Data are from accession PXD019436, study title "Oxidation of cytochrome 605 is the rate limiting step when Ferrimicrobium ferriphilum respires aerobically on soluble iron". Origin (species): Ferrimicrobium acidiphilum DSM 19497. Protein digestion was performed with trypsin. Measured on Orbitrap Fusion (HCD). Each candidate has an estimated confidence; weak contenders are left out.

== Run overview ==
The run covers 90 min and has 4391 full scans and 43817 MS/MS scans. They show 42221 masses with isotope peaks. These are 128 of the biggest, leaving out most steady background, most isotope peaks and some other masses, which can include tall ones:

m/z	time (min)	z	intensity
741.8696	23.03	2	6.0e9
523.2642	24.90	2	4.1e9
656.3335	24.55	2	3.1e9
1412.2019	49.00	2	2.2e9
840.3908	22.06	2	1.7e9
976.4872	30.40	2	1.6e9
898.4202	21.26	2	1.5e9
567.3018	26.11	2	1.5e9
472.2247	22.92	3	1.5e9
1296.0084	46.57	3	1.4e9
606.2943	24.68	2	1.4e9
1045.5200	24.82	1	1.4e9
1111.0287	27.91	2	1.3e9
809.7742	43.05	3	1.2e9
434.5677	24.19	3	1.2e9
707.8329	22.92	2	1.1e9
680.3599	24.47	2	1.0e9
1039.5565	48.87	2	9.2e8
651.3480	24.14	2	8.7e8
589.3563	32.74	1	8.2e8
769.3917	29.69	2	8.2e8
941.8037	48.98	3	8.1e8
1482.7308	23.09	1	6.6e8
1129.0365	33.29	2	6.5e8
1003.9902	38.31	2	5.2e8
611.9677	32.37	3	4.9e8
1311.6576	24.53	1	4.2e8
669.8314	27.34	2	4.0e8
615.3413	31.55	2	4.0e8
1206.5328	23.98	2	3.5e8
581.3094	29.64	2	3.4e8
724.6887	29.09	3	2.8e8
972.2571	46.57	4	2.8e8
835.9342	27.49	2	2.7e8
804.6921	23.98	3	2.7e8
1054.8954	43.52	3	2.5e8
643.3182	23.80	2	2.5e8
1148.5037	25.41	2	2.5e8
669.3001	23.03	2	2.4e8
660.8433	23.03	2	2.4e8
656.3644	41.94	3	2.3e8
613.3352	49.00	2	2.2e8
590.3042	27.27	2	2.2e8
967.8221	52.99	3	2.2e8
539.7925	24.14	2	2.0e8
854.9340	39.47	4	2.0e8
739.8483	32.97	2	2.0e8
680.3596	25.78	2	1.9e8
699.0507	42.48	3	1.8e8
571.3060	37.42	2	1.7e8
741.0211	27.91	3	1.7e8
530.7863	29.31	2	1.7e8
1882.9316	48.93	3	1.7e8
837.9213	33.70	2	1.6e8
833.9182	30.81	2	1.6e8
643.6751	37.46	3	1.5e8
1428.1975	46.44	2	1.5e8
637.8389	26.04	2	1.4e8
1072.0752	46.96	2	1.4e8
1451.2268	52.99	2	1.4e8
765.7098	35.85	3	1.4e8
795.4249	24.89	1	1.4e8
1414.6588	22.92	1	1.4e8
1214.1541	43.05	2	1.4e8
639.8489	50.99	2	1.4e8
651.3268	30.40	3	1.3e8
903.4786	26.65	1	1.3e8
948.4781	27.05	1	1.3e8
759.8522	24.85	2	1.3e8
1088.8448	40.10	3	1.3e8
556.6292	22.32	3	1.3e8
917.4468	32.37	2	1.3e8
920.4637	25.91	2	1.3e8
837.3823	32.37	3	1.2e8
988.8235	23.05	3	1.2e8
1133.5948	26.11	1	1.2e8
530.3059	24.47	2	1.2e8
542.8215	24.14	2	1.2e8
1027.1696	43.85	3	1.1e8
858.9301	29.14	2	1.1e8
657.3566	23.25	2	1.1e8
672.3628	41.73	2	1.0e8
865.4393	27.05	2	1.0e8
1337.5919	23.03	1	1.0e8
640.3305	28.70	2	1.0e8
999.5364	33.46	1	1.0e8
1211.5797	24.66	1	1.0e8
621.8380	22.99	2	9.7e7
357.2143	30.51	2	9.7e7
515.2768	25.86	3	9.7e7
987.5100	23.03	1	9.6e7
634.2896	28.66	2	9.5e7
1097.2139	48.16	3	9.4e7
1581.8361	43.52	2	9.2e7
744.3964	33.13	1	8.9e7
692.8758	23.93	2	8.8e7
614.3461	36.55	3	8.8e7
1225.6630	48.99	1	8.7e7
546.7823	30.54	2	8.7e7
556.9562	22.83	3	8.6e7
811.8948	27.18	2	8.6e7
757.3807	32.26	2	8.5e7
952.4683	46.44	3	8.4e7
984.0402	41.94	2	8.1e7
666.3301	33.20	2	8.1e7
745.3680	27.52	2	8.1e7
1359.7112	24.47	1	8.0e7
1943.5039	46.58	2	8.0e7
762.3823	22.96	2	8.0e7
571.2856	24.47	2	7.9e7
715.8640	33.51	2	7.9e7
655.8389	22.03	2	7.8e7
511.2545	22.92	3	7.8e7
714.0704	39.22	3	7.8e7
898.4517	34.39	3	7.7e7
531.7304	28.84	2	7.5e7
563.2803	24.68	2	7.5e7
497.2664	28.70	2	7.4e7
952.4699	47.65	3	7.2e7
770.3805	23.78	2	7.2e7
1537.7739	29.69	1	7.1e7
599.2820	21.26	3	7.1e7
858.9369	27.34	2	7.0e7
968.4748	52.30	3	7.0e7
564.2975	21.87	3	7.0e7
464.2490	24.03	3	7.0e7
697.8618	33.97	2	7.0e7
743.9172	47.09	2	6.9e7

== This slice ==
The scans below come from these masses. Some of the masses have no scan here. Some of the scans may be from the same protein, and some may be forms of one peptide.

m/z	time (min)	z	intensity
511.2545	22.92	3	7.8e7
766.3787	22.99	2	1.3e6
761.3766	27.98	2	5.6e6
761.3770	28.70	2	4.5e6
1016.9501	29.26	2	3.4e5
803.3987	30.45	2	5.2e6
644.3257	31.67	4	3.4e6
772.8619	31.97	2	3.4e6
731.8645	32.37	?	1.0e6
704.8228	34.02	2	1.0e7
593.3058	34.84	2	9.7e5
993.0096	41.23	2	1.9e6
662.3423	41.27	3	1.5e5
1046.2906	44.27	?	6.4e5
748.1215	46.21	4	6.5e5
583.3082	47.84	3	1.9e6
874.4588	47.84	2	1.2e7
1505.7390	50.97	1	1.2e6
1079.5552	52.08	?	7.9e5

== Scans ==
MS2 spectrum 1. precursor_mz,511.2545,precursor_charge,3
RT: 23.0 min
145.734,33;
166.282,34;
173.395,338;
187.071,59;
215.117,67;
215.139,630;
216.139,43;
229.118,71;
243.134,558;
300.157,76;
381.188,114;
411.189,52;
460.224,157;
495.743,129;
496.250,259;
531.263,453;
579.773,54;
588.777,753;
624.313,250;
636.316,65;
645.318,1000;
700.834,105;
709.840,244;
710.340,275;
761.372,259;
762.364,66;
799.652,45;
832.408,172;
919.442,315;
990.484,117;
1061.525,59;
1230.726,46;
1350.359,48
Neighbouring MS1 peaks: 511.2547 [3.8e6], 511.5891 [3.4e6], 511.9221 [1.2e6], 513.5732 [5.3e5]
Proposed sequence: LEIDAASAHQGYTR 99%
Source protein: FeS cluster assembly protein SufD (sufD, A0A0D8FYZ7)
Assignments: 187.071: int(DA), 215.139: a2, 229.118: int(ID), 243.134: b2, 300.157: int(IDA), 381.188: y6++, 460.224: y8++, 495.743: y9++, 496.250: y4, 531.263: y10++, 579.773: y11-H2O++, 588.777: y11++, 624.313: y5, 636.316: y12-H2O++, 645.318: y12++, 700.834: y13-H2O++, 709.840: y13++, 710.340: y13++ 13C, 761.372: y6, 832.408: y7, 919.442: y8, 990.484: y9, 1061.525: y10

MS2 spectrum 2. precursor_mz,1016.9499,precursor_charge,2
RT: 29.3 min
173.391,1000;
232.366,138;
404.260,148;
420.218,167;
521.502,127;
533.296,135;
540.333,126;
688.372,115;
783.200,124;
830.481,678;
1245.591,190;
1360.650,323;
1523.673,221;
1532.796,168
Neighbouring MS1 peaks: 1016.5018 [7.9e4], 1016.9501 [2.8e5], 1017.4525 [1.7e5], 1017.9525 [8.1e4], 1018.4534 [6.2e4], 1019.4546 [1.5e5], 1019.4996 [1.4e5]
Proposed sequence: AQM[+15.9949]YYDNDADPSIISGTR 90%
Source protein: Ketol-acid reductoisomerase (NADP(+)) (ilvC, A0A0D8FW30)
Assignments: 420.218: y4, 533.296: y5, 830.481: y8, 1245.591: y12, 1360.650: y13, 1523.673: y14

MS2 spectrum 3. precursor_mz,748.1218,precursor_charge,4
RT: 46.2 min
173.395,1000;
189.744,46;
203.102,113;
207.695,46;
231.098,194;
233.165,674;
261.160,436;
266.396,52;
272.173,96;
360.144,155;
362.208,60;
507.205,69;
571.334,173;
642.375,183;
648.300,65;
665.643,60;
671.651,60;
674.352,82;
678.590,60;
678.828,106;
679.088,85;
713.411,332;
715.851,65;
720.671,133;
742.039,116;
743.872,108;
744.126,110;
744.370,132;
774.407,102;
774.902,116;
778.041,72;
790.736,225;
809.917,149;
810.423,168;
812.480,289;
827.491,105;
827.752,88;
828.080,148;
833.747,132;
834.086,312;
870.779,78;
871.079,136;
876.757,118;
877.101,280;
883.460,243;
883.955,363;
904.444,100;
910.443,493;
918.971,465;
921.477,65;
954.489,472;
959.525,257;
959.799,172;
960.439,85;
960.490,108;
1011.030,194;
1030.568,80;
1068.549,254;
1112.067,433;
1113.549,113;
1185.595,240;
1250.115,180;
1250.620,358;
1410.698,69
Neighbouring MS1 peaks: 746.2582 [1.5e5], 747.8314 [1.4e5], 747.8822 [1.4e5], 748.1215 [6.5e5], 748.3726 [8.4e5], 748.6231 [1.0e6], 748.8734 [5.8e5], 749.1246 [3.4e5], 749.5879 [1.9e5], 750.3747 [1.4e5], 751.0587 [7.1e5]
Proposed sequence: IFTEEFSDLAAFAHENHAFVAAWIPR 99%
Source protein: DNA mismatch repair protein MutS (mutS, A0A0D8FYD8)
Assignments: 203.102: int(TE-CO), 231.098: int(TE), 233.165: a2, 261.160: b2, 272.173: y2, 360.144: int(TEE), 362.208: b3, 571.334: y4, 642.375: y5, 674.352: y18+++, 713.411: y6, 743.872: p-NH3++++, 744.126: p-NH3++++ 13C, 744.370: p-NH3++++ 13C2, 774.407: y13++, 774.902: y13++ 13C, 790.736: y21+++, 809.917: y14++, 810.423: y14++ 13C, 812.480: y7, 833.747: y22+++, 834.086: y22+++ 13C, 876.757: y23+++, 883.460: y15++, 883.955: y15++ 13C, 910.443: y24+++, 918.971: y16++, 954.489: y17++, 1011.030: y18++, 1068.549: y19++, 1112.067: y20++, 1185.595: y21++, 1250.115: y22++, 1250.620: y22++ 13C

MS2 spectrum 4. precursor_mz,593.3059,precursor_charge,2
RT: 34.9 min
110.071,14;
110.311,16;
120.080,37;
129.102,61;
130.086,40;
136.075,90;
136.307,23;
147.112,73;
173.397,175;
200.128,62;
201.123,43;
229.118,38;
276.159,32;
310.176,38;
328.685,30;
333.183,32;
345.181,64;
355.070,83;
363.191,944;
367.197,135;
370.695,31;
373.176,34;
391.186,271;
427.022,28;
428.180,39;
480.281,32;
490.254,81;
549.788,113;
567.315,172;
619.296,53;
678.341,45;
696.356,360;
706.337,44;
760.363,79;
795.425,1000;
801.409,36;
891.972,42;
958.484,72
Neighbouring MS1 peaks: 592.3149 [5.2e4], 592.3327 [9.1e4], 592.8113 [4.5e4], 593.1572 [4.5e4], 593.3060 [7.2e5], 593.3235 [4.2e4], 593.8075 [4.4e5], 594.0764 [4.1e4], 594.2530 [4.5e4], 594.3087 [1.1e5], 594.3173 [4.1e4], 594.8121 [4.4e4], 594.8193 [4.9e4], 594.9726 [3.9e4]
Proposed sequence: unidentified

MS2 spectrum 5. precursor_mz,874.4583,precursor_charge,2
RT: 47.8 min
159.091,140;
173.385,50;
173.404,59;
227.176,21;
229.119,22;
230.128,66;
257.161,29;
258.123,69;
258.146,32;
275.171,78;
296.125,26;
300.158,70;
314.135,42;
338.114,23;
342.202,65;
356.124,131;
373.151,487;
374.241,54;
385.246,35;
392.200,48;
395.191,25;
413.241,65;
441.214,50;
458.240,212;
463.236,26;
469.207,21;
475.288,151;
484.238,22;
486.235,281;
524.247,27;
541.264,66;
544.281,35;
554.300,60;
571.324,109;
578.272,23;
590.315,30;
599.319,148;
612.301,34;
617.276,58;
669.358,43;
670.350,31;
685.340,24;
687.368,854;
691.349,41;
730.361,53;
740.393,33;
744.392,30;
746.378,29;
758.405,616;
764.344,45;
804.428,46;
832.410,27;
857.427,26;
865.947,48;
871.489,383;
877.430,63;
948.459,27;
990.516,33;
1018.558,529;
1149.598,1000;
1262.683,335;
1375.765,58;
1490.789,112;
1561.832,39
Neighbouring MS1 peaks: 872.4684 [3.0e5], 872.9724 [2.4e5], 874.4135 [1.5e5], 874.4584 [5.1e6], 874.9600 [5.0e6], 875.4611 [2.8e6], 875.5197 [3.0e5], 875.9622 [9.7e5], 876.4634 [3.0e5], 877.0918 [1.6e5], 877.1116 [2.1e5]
Proposed sequence: WADLIMFLAPDTVQK 99%
Source protein: Ketol-acid reductoisomerase (NADP(+)) (ilvC, A0A0D8FW30)
Assignments: 159.091: imm(W), 227.176: int(LI), 229.119: int(DL), 230.128: a2, 257.161: y2-H2O, 258.123: b2, 258.146: y2-NH3, 275.171: y2, 296.125: int(PDT-H2O), 300.158: int(ADL), 314.135: int(PDT), 342.202: int(DLI), 373.151: b3, 374.241: y3, 392.200: int(IMF), 413.241: int(ADLI), 458.240: a4, 463.236: int(MFLA), 475.288: y4, 486.235: b4, 541.264: int(PDTVQ), 571.324: a5, 590.315: y5, 599.319: b5, 669.358: y6-H2O, 687.368: y6, 730.361: b6, 740.393: y7-H2O, 758.405: y7, 865.947: p-NH3++, 871.489: y8, 877.430: b7, 990.516: b8, 1018.558: y9, 1149.598: y10, 1262.683: y11, 1375.765: y12, 1490.789: y13, 1561.832: y14

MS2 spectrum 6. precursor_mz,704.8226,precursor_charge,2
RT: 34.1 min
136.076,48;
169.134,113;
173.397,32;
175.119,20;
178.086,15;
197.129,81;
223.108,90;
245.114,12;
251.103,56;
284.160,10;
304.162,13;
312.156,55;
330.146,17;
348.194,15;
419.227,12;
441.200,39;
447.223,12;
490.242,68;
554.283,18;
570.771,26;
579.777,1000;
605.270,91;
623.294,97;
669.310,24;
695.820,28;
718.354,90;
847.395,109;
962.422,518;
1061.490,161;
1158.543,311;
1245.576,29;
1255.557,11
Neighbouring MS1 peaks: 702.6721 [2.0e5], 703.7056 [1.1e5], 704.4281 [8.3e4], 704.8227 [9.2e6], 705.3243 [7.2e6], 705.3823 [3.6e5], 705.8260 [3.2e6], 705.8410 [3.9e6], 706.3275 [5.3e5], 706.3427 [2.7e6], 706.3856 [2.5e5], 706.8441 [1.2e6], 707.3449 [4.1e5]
Proposed sequence: YSPVDEIDWER 99%
Source protein: FeS cluster assembly protein SufD (sufD, A0A0D8FYZ7)
Assignments: 136.076: imm(Y), 169.134: int(PV-CO), 175.119: y1, 197.129: int(PV), 223.108: a2, 251.103: b2, 284.160: int(SPV), 304.162: y2, 312.156: int(PVD), 330.146: b3-H2O, 419.227: a4, 441.200: int(PVDE), 447.223: b4, 490.242: y3, 554.283: int(PVDEI), 570.771: y9-H2O++, 579.777: y9++, 605.270: y4, 623.294: y10++, 669.310: int(PVDEID), 695.820: p-H2O++, 718.354: y5, 847.395: y6, 962.422: y7, 1061.490: y8, 1158.543: y9, 1245.576: y10

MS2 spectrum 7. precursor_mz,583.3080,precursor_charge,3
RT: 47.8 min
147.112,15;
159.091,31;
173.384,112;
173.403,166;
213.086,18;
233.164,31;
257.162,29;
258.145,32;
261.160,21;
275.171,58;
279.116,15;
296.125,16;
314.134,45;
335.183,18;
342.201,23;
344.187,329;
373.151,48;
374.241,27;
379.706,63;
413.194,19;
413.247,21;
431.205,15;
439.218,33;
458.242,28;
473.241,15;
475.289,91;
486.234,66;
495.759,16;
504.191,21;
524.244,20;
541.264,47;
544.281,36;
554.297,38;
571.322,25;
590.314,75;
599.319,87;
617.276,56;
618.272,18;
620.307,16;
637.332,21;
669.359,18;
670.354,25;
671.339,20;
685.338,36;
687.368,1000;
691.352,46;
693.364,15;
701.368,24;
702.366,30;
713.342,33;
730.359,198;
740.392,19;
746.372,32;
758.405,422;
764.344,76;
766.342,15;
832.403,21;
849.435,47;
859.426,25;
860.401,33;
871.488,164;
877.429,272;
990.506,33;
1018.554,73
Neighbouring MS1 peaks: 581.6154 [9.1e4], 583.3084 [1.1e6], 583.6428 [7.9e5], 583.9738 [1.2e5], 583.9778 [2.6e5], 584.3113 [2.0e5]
The same neutral mass as scan 5, in a different charge state and at about the same time. Recurring here: that scan's y2, y3, y4, y5, y6, y7, y8 and y9.
Proposed sequence: WADLIMFLAPDTVQK 99%
Source protein: Ketol-acid reductoisomerase (NADP(+)) (ilvC, A0A0D8FW30)
Assignments: 147.112: y1, 159.091: imm(W), 213.086: int(PD), 233.164: int(FL-CO), 257.162: y2-H2O, 258.145: y2-NH3, 261.160: int(FL), 275.171: y2, 279.116: int(MF), 296.125: int(PDT-H2O), 314.134: int(PDT), 335.183: y6-H2O++, 342.201: int(DLI), 344.187: y6++, 373.151: b3, 374.241: y3, 379.706: y7++, 458.242: a4, 473.241: int(DLIM), 475.289: y4, 486.234: b4, 541.264: int(PDTVQ), 571.322: a5, 590.314: y5, 599.319: b5, 669.359: y6-H2O, 687.368: y6, 702.366: a6, 730.359: b6, 740.392: y7-H2O, 758.405: y7, 849.435: a7, 871.488: y8, 877.429: b7, 990.506: b8, 1018.554: y9

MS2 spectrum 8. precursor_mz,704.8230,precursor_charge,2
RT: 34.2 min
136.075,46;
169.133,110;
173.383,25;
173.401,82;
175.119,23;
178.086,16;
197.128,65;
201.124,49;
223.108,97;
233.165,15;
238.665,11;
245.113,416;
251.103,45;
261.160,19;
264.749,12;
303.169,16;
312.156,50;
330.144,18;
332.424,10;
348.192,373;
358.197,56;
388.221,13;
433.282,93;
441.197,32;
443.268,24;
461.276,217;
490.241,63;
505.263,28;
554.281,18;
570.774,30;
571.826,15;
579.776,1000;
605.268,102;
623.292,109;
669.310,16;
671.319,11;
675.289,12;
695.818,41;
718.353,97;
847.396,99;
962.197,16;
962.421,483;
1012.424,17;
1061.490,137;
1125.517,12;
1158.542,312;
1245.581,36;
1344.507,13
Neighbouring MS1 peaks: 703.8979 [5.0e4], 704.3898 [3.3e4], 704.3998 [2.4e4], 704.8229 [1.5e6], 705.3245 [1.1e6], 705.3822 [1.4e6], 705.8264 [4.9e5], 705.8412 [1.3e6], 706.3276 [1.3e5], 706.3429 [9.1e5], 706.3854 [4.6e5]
The same precursor as scan 6 and at about the same time. Shared peaks include scan 6's y5, y6, y7, y8, y9, y9++, y10 and y10++.
Proposed sequence: YSPVDEIDWER 99%
Source protein: FeS cluster assembly protein SufD (sufD, A0A0D8FYZ7)
Assignments: 136.075: imm(Y), 169.133: int(PV-CO), 175.119: y1, 197.128: int(PV), 223.108: a2, 251.103: b2, 312.156: int(PVD), 330.144: b3-H2O, 441.197: int(PVDE), 490.241: y3, 554.281: int(PVDEI), 570.774: y9-H2O++, 579.776: y9++, 605.268: y4, 623.292: y10++, 669.310: int(PVDEID), 695.818: p-H2O++, 718.353: y5, 847.396: y6, 962.421: y7, 1061.490: y8, 1158.542: y9, 1245.581: y10

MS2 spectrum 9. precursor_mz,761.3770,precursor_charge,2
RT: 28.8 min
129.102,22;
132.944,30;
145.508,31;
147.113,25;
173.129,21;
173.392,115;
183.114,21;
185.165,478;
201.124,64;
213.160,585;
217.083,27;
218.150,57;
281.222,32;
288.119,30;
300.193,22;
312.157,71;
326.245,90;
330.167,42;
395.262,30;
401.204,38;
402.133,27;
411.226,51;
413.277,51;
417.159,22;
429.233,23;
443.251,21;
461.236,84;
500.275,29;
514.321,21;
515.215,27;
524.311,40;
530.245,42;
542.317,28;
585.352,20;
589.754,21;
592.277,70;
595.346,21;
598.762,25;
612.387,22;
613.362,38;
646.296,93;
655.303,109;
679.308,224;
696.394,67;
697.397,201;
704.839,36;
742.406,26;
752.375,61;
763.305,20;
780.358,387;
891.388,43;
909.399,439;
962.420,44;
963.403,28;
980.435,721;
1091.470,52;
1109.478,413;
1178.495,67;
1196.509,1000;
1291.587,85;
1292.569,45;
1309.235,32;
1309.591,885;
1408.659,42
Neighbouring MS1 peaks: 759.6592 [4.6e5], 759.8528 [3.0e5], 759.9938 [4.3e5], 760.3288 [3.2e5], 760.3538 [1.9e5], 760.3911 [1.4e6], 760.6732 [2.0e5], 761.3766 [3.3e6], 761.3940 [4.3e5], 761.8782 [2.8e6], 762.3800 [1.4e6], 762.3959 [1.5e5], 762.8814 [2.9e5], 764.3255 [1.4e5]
Proposed sequence: LVLSEAQ[+0.9840]TSMNEAK 99%
Source protein: DUF2017 domain-containing protein (FEAC_26390, A0A0D8FR40)
Assignments: 129.102: y1-H2O, 147.113: y1, 185.165: a2, 201.124: y2-NH3, 213.160: b2, 217.083: int(SE), 218.150: y2, 288.119: int(SEA), 300.193: int(VLS), 326.245: b3, 330.167: y3-NH3, 395.262: b4-H2O, 401.204: int(LSEA), 413.277: b4, 417.159: int(SEAQ[+0.9840]), 429.233: int(VLSE), 461.236: y4, 514.321: a5, 524.311: b5-H2O, 542.317: b5, 589.754: y11-H2O++, 592.277: y5, 595.346: b6-H2O, 598.762: y11++, 613.362: b6, 646.296: y12-H2O++, 655.303: y12++, 679.308: y6, 704.839: y13++, 742.406: b7, 752.375: p-H2O++, 780.358: y7, 891.388: y8-H2O, 909.399: y8, 962.420: y9-H2O, 963.403: y9-NH3, 980.435: y9, 1091.470: y10-H2O, 1109.478: y10, 1178.495: y11-H2O, 1196.509: y11, 1291.587: y12-H2O, 1292.569: y12-NH3, 1309.591: y12, 1408.659: y13

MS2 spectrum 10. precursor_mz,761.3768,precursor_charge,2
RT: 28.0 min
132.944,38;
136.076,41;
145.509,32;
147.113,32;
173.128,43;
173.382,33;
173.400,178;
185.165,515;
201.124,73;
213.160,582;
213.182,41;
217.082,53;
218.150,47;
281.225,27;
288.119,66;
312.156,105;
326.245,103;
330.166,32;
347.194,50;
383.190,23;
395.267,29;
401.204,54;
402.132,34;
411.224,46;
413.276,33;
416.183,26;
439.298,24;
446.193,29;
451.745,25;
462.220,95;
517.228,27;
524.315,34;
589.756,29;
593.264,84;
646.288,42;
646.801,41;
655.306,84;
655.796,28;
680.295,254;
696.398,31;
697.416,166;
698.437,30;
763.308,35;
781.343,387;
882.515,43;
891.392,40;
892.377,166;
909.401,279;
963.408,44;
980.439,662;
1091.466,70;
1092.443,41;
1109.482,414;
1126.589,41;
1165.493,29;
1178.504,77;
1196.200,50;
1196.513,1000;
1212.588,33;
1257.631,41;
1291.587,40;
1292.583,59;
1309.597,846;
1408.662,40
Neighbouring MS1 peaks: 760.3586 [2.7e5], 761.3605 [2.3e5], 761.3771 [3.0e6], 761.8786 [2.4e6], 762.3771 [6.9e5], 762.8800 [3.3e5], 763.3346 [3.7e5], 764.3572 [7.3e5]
Same precursor as scan 9. A modification may sit on another residue here, which would move the fragments between the two sites. The peaks in common include that scan's y2, y8, y9, y10, y11, y12, y12++ and y13.
Proposed sequence: LVLSEAQTSMN[+0.9840]EAK 99%
Source protein: DUF2017 domain-containing protein (FEAC_26390, A0A0D8FR40)
Assignments: 147.113: y1, 185.165: a2, 201.124: y2-NH3, 213.160: b2, 217.082: int(SE), 218.150: y2, 288.119: int(SEA), 326.245: b3, 330.166: y3-NH3, 347.194: y3, 395.267: b4-H2O, 401.204: int(LSEA), 413.276: b4, 462.220: y4, 524.315: b5-H2O, 589.756: y11-H2O++, 593.264: y5, 655.306: y12++, 680.295: y6, 781.343: y7, 891.392: y8-H2O, 892.377: y8-NH3, 909.401: y8, 963.408: y9-NH3, 980.439: y9, 1091.466: y10-H2O, 1109.482: y10, 1178.504: y11-H2O, 1196.513: y11, 1291.587: y12-H2O, 1292.583: y12-NH3, 1309.597: y12, 1408.662: y13

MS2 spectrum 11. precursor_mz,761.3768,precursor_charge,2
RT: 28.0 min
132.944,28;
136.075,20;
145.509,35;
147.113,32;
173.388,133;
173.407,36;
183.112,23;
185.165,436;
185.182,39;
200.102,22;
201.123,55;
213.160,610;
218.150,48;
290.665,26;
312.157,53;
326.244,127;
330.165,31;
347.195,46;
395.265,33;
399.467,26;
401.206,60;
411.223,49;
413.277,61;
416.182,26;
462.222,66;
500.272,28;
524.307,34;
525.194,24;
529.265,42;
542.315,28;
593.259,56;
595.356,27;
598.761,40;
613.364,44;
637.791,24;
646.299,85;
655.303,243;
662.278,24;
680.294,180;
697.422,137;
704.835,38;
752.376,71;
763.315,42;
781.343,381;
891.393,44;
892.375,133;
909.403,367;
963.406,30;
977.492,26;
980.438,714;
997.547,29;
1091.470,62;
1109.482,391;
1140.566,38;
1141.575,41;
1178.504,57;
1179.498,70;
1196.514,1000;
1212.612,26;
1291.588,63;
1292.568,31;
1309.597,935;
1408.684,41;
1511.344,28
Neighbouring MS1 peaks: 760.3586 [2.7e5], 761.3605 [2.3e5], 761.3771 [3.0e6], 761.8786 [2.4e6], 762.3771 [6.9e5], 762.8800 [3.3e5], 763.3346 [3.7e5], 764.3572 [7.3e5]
Same precursor as scan 10 and at about the same time. Shared peaks include that scan's y6, y7, y8, y9, y10, y11, y12 and y12++.
Proposed sequence: LVLSEAQTSMN[+0.9840]EAK 99%
Source protein: DUF2017 domain-containing protein (FEAC_26390, A0A0D8FR40)
Assignments: 147.113: y1, 185.165: a2, 200.102: int(AQ), 201.123: y2-NH3, 213.160: b2, 218.150: y2, 326.244: b3, 330.165: y3-NH3, 347.195: y3, 395.265: b4-H2O, 401.206: int(LSEA), 413.277: b4, 416.182: int(SEAQ), 462.222: y4, 524.307: b5-H2O, 542.315: b5, 593.259: y5, 598.761: y11++, 613.364: b6, 646.299: y12-H2O++, 655.303: y12++, 662.278: y6-H2O, 680.294: y6, 704.835: y13++, 752.376: p-H2O++, 781.343: y7, 891.393: y8-H2O, 892.375: y8-NH3, 909.403: y8, 963.406: y9-NH3, 980.438: y9, 1091.470: y10-H2O, 1109.482: y10, 1178.504: y11-H2O, 1179.498: y11-NH3, 1196.514: y11, 1291.588: y12-H2O, 1292.568: y12-NH3, 1309.597: y12

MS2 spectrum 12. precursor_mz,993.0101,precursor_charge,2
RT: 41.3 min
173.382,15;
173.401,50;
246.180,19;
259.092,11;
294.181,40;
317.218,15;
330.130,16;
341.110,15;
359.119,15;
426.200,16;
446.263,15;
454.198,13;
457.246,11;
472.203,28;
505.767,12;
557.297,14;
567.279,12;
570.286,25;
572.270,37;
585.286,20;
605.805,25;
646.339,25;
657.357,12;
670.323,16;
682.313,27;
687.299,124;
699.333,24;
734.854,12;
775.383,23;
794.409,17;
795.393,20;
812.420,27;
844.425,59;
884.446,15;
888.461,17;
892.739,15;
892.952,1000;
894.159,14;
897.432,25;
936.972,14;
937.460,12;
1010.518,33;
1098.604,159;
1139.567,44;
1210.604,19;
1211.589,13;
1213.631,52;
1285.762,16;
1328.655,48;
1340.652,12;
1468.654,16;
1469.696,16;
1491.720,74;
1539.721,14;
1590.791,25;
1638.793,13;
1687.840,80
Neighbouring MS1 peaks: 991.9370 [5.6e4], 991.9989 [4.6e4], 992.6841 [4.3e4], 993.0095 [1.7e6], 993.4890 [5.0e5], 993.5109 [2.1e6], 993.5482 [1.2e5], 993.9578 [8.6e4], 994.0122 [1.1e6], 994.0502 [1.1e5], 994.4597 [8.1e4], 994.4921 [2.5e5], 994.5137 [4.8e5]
Proposed sequence: LSPPVYDDPLLEAEEAVK 99%
Source protein: DUF2017 domain-containing protein (FEAC_26390, A0A0D8FR40)
Assignments: 246.180: y2, 259.092: int(EE), 294.181: int(PPV), 317.218: y3, 330.130: int(EAE), 446.263: y4, 457.246: int(PPVY), 557.297: y5-H2O, 572.270: int(PPVYD), 646.339: y6, 657.357: b6, 687.299: int(PPVYDD), 775.383: y7, 844.425: y15++, 888.461: y8, 892.952: y16++, 1098.604: y10, 1213.631: y11, 1328.655: y12, 1491.720: y13, 1590.791: y14, 1687.840: y15

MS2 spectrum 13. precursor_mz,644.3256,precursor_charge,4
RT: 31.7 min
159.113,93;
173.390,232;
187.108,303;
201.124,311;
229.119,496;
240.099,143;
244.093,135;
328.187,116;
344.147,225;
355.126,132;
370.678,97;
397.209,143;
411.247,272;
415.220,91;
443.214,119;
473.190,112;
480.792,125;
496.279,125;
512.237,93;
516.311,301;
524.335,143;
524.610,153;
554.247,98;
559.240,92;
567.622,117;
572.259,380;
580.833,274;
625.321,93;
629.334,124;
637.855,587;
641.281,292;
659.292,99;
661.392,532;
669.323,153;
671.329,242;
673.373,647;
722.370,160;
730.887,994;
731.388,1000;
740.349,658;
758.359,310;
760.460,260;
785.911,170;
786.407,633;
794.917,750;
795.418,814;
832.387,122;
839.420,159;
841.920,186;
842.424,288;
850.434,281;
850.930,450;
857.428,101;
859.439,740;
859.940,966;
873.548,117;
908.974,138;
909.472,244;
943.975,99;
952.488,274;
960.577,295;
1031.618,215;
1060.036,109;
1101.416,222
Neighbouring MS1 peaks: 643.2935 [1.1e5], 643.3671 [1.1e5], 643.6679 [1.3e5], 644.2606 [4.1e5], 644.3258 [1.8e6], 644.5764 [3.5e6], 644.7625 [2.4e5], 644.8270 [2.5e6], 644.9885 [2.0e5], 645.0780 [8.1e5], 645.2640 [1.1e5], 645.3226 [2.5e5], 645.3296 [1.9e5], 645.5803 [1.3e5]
Proposed sequence: VEVEDVSVQ[+0.9840]QDANEASLVHIHVR 70%; VEVEDVSVQQ[+0.9840]DANEASLVHIHVR 30%
Localization is not certain.
Source protein: 25-like lysozyme (FEAC_09180, A0A0D8FVT8)
Assignments (best match): 159.113: int(VS-CO), 187.108: int(VS), 201.124: a2, 229.119: b2, 244.093: int(QD), 328.187: b3, 344.147: int(VED), 411.247: y3, 415.220: int(VSVQ[+0.9840]), 443.214: int(VEDV), 473.190: int(EVED), 480.792: y8++, 516.311: y9++, 524.335: y4, 554.247: b5-H2O, 572.259: b5, 580.833: y10++, 637.855: y11++, 661.392: y5, 671.329: b6, 673.373: y12++, 722.370: y13-NH3++, 730.887: y13++, 731.388: y13++ 13C, 740.349: b7-H2O, 758.359: b7, 760.460: y6, 785.911: y14-H2O++, 786.407: y14-NH3++, 794.917: y14++, 795.418: y14++ 13C, 839.420: b8-H2O, 850.434: y15-H2O++, 850.930: y15-NH3++, 857.428: b8, 859.439: y15++, 859.940: y15++ 13C, 873.548: y7, 908.974: y16++, 909.472: y16++ 13C, 943.975: y17-NH3++, 952.488: y17++, 960.577: y8, 1031.618: y9

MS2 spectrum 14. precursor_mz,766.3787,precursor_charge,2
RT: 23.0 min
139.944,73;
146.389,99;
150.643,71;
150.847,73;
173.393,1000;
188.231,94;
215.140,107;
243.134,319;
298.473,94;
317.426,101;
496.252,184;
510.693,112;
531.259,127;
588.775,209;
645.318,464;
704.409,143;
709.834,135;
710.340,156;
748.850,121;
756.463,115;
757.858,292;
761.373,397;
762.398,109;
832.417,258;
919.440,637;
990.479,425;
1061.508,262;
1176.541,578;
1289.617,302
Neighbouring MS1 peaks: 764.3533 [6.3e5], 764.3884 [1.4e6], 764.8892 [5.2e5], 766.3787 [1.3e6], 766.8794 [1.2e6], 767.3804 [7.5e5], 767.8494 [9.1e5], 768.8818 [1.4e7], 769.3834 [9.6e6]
Same neutral mass as scan 1, in a different charge state and at about the same time. Recurring here: scan 1's y7, y8, y9, y10, y10++, y11++, y12++ and y13++.
Proposed sequence: LEIDAASAHQGYTR 99%
Source protein: FeS cluster assembly protein SufD (sufD, A0A0D8FYZ7)
Assignments: 215.140: a2, 243.134: b2, 496.252: y4, 531.259: y10++, 588.775: y11++, 645.318: y12++, 709.834: y13++, 710.340: y13++ 13C, 757.858: p-NH3++, 761.373: y6, 832.417: y7, 919.440: y8, 990.479: y9, 1061.508: y10, 1176.541: y11, 1289.617: y12

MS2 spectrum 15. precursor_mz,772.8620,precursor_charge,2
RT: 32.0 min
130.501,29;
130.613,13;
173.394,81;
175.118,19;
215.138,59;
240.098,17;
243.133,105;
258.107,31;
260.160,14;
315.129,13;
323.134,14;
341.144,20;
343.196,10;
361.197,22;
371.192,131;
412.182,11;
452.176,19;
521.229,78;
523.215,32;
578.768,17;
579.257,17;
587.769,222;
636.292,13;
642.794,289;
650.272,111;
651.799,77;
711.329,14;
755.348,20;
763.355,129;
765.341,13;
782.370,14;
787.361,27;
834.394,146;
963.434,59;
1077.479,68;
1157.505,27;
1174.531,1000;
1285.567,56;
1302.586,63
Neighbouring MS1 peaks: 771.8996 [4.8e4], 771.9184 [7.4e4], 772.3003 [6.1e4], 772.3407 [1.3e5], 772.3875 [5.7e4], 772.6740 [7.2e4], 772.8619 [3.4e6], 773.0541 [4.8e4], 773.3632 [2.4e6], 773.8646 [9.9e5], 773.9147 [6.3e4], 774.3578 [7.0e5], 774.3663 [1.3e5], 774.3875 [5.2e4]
Proposed sequence: LEQPNEALEC[+57.0215]WR 99%
Source protein: FeS cluster assembly protein SufD (sufD, A0A0D8FYZ7)
Assignments: 175.118: y1, 215.138: a2, 240.098: int(EQ-H2O), 243.133: b2, 258.107: int(EQ), 315.129: int(NEA), 323.134: int(PNE-H2O), 341.144: int(PNE), 343.196: a3, 361.197: y2, 371.192: b3, 412.182: int(PNEA), 521.229: y3, 578.768: y9-H2O++, 579.257: y9-NH3++, 587.769: y9++, 642.794: y10-H2O++, 650.272: y4, 651.799: y10++, 711.329: b6, 763.355: y5, 765.341: b7-NH3, 782.370: b7, 834.394: y6, 963.434: y7, 1077.479: y8, 1157.505: y9-NH3, 1174.531: y9, 1285.567: y10-NH3, 1302.586: y10

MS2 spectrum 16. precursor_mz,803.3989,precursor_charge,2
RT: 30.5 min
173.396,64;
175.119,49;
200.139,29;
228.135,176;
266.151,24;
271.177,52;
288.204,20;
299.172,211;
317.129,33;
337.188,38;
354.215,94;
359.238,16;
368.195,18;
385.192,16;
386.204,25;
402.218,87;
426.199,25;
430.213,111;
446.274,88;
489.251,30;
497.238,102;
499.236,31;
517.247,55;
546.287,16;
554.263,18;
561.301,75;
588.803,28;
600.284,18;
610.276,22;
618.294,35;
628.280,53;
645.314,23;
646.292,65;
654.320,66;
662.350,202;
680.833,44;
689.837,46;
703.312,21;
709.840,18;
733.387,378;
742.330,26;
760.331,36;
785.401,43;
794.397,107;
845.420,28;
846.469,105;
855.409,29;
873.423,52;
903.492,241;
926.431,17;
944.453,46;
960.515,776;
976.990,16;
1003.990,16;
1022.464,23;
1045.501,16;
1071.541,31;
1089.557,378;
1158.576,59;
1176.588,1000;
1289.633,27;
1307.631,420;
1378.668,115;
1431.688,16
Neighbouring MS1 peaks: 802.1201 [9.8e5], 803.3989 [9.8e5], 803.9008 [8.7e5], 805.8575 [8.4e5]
Proposed sequence: GGIAMSEGGLATDSAIR 99%
Source protein: 25-like lysozyme (FEAC_09180, A0A0D8FVT8)
Assignments: 175.119: y1, 200.139: a3, 228.135: b3, 271.177: y2-NH3, 288.204: y2, 299.172: b4, 359.238: y3, 402.218: a5, 430.213: b5, 446.274: y4, 489.251: a6, 499.236: b6-H2O, 517.247: b6, 561.301: y5, 588.803: y12++, 618.294: a7, 628.280: b7-H2O, 646.292: b7, 654.320: y13++, 662.350: y6, 680.833: y14-H2O++, 689.837: y14++, 703.312: b8, 733.387: y7, 760.331: b9, 794.397: p-H2O++, 845.420: a10, 846.469: y8, 855.409: b10-H2O, 873.423: b10, 903.492: y9, 944.453: b11, 960.515: y10, 1045.501: b12, 1071.541: y11-H2O, 1089.557: y11, 1158.576: y12-H2O, 1176.588: y12, 1307.631: y13, 1378.668: y14, 1431.688: b16

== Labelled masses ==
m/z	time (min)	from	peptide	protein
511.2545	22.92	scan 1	LEIDAASAHQGYTR	sufD
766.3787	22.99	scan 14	LEIDAASAHQGYTR	sufD
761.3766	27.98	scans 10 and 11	LVLSEAQTSMN[+0.9840]EAK	DUF2017 domain-containing protein (A0A0D8FR40)
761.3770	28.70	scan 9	LVLSEAQ[+0.9840]TSMNEAK	DUF2017 domain-containing protein (A0A0D8FR40)
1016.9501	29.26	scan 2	AQM[+15.9949]YYDNDADPSIISGTR	ilvC
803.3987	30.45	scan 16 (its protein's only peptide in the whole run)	GGIAMSEGGLATDSAIR	25-like lysozyme (A0A0D8FVT8) (rests on one peptide)
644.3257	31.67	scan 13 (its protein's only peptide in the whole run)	VEVEDVSVQ[+0.9840]QDANEASLVHIHVR (site uncertain)	25-like lysozyme (A0A0D8FVT8) (rests on one peptide)
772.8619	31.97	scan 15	LEQPNEALEC[+57.0215]WR	sufD
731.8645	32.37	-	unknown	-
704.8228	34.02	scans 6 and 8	YSPVDEIDWER	sufD
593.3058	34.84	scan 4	unknown	-
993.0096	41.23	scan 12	LSPPVYDDPLLEAEEAVK	DUF2017 domain-containing protein (A0A0D8FR40)
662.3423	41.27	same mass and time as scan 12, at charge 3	LSPPVYDDPLLEAEEAVK	DUF2017 domain-containing protein (A0A0D8FR40)
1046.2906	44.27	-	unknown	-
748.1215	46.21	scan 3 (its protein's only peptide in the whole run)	IFTEEFSDLAAFAHENHAFVAAWIPR	mutS (rests on one peptide)
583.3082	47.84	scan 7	WADLIMFLAPDTVQK	ilvC
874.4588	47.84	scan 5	WADLIMFLAPDTVQK	ilvC
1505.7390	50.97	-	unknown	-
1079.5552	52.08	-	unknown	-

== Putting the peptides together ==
- Scans 1, 6, 8, 14 and 15: 3 peptides of FeS cluster assembly protein SufD (sufD, A0A0D8FYZ7). These scans cover residues 26-48 and 220-233 of its 399 residues.
- Scans 2, 5 and 7: 2 peptides of Ketol-acid reductoisomerase (NADP(+)) (ilvC, A0A0D8FW30). These scans cover residues 2-19 and 73-87 of its 340 residues.
- Scans 9, 10, 11 and 12: 2 peptides of DUF2017 domain-containing protein (FEAC_26390, A0A0D8FR40). These scans cover residues 45-62 and 104-117 of its 146 residues.
- Scans 13 and 16: 2 peptides of 25-like lysozyme (FEAC_09180, A0A0D8FVT8). These scans cover residues 48-64 and 115-137 of its 161 residues.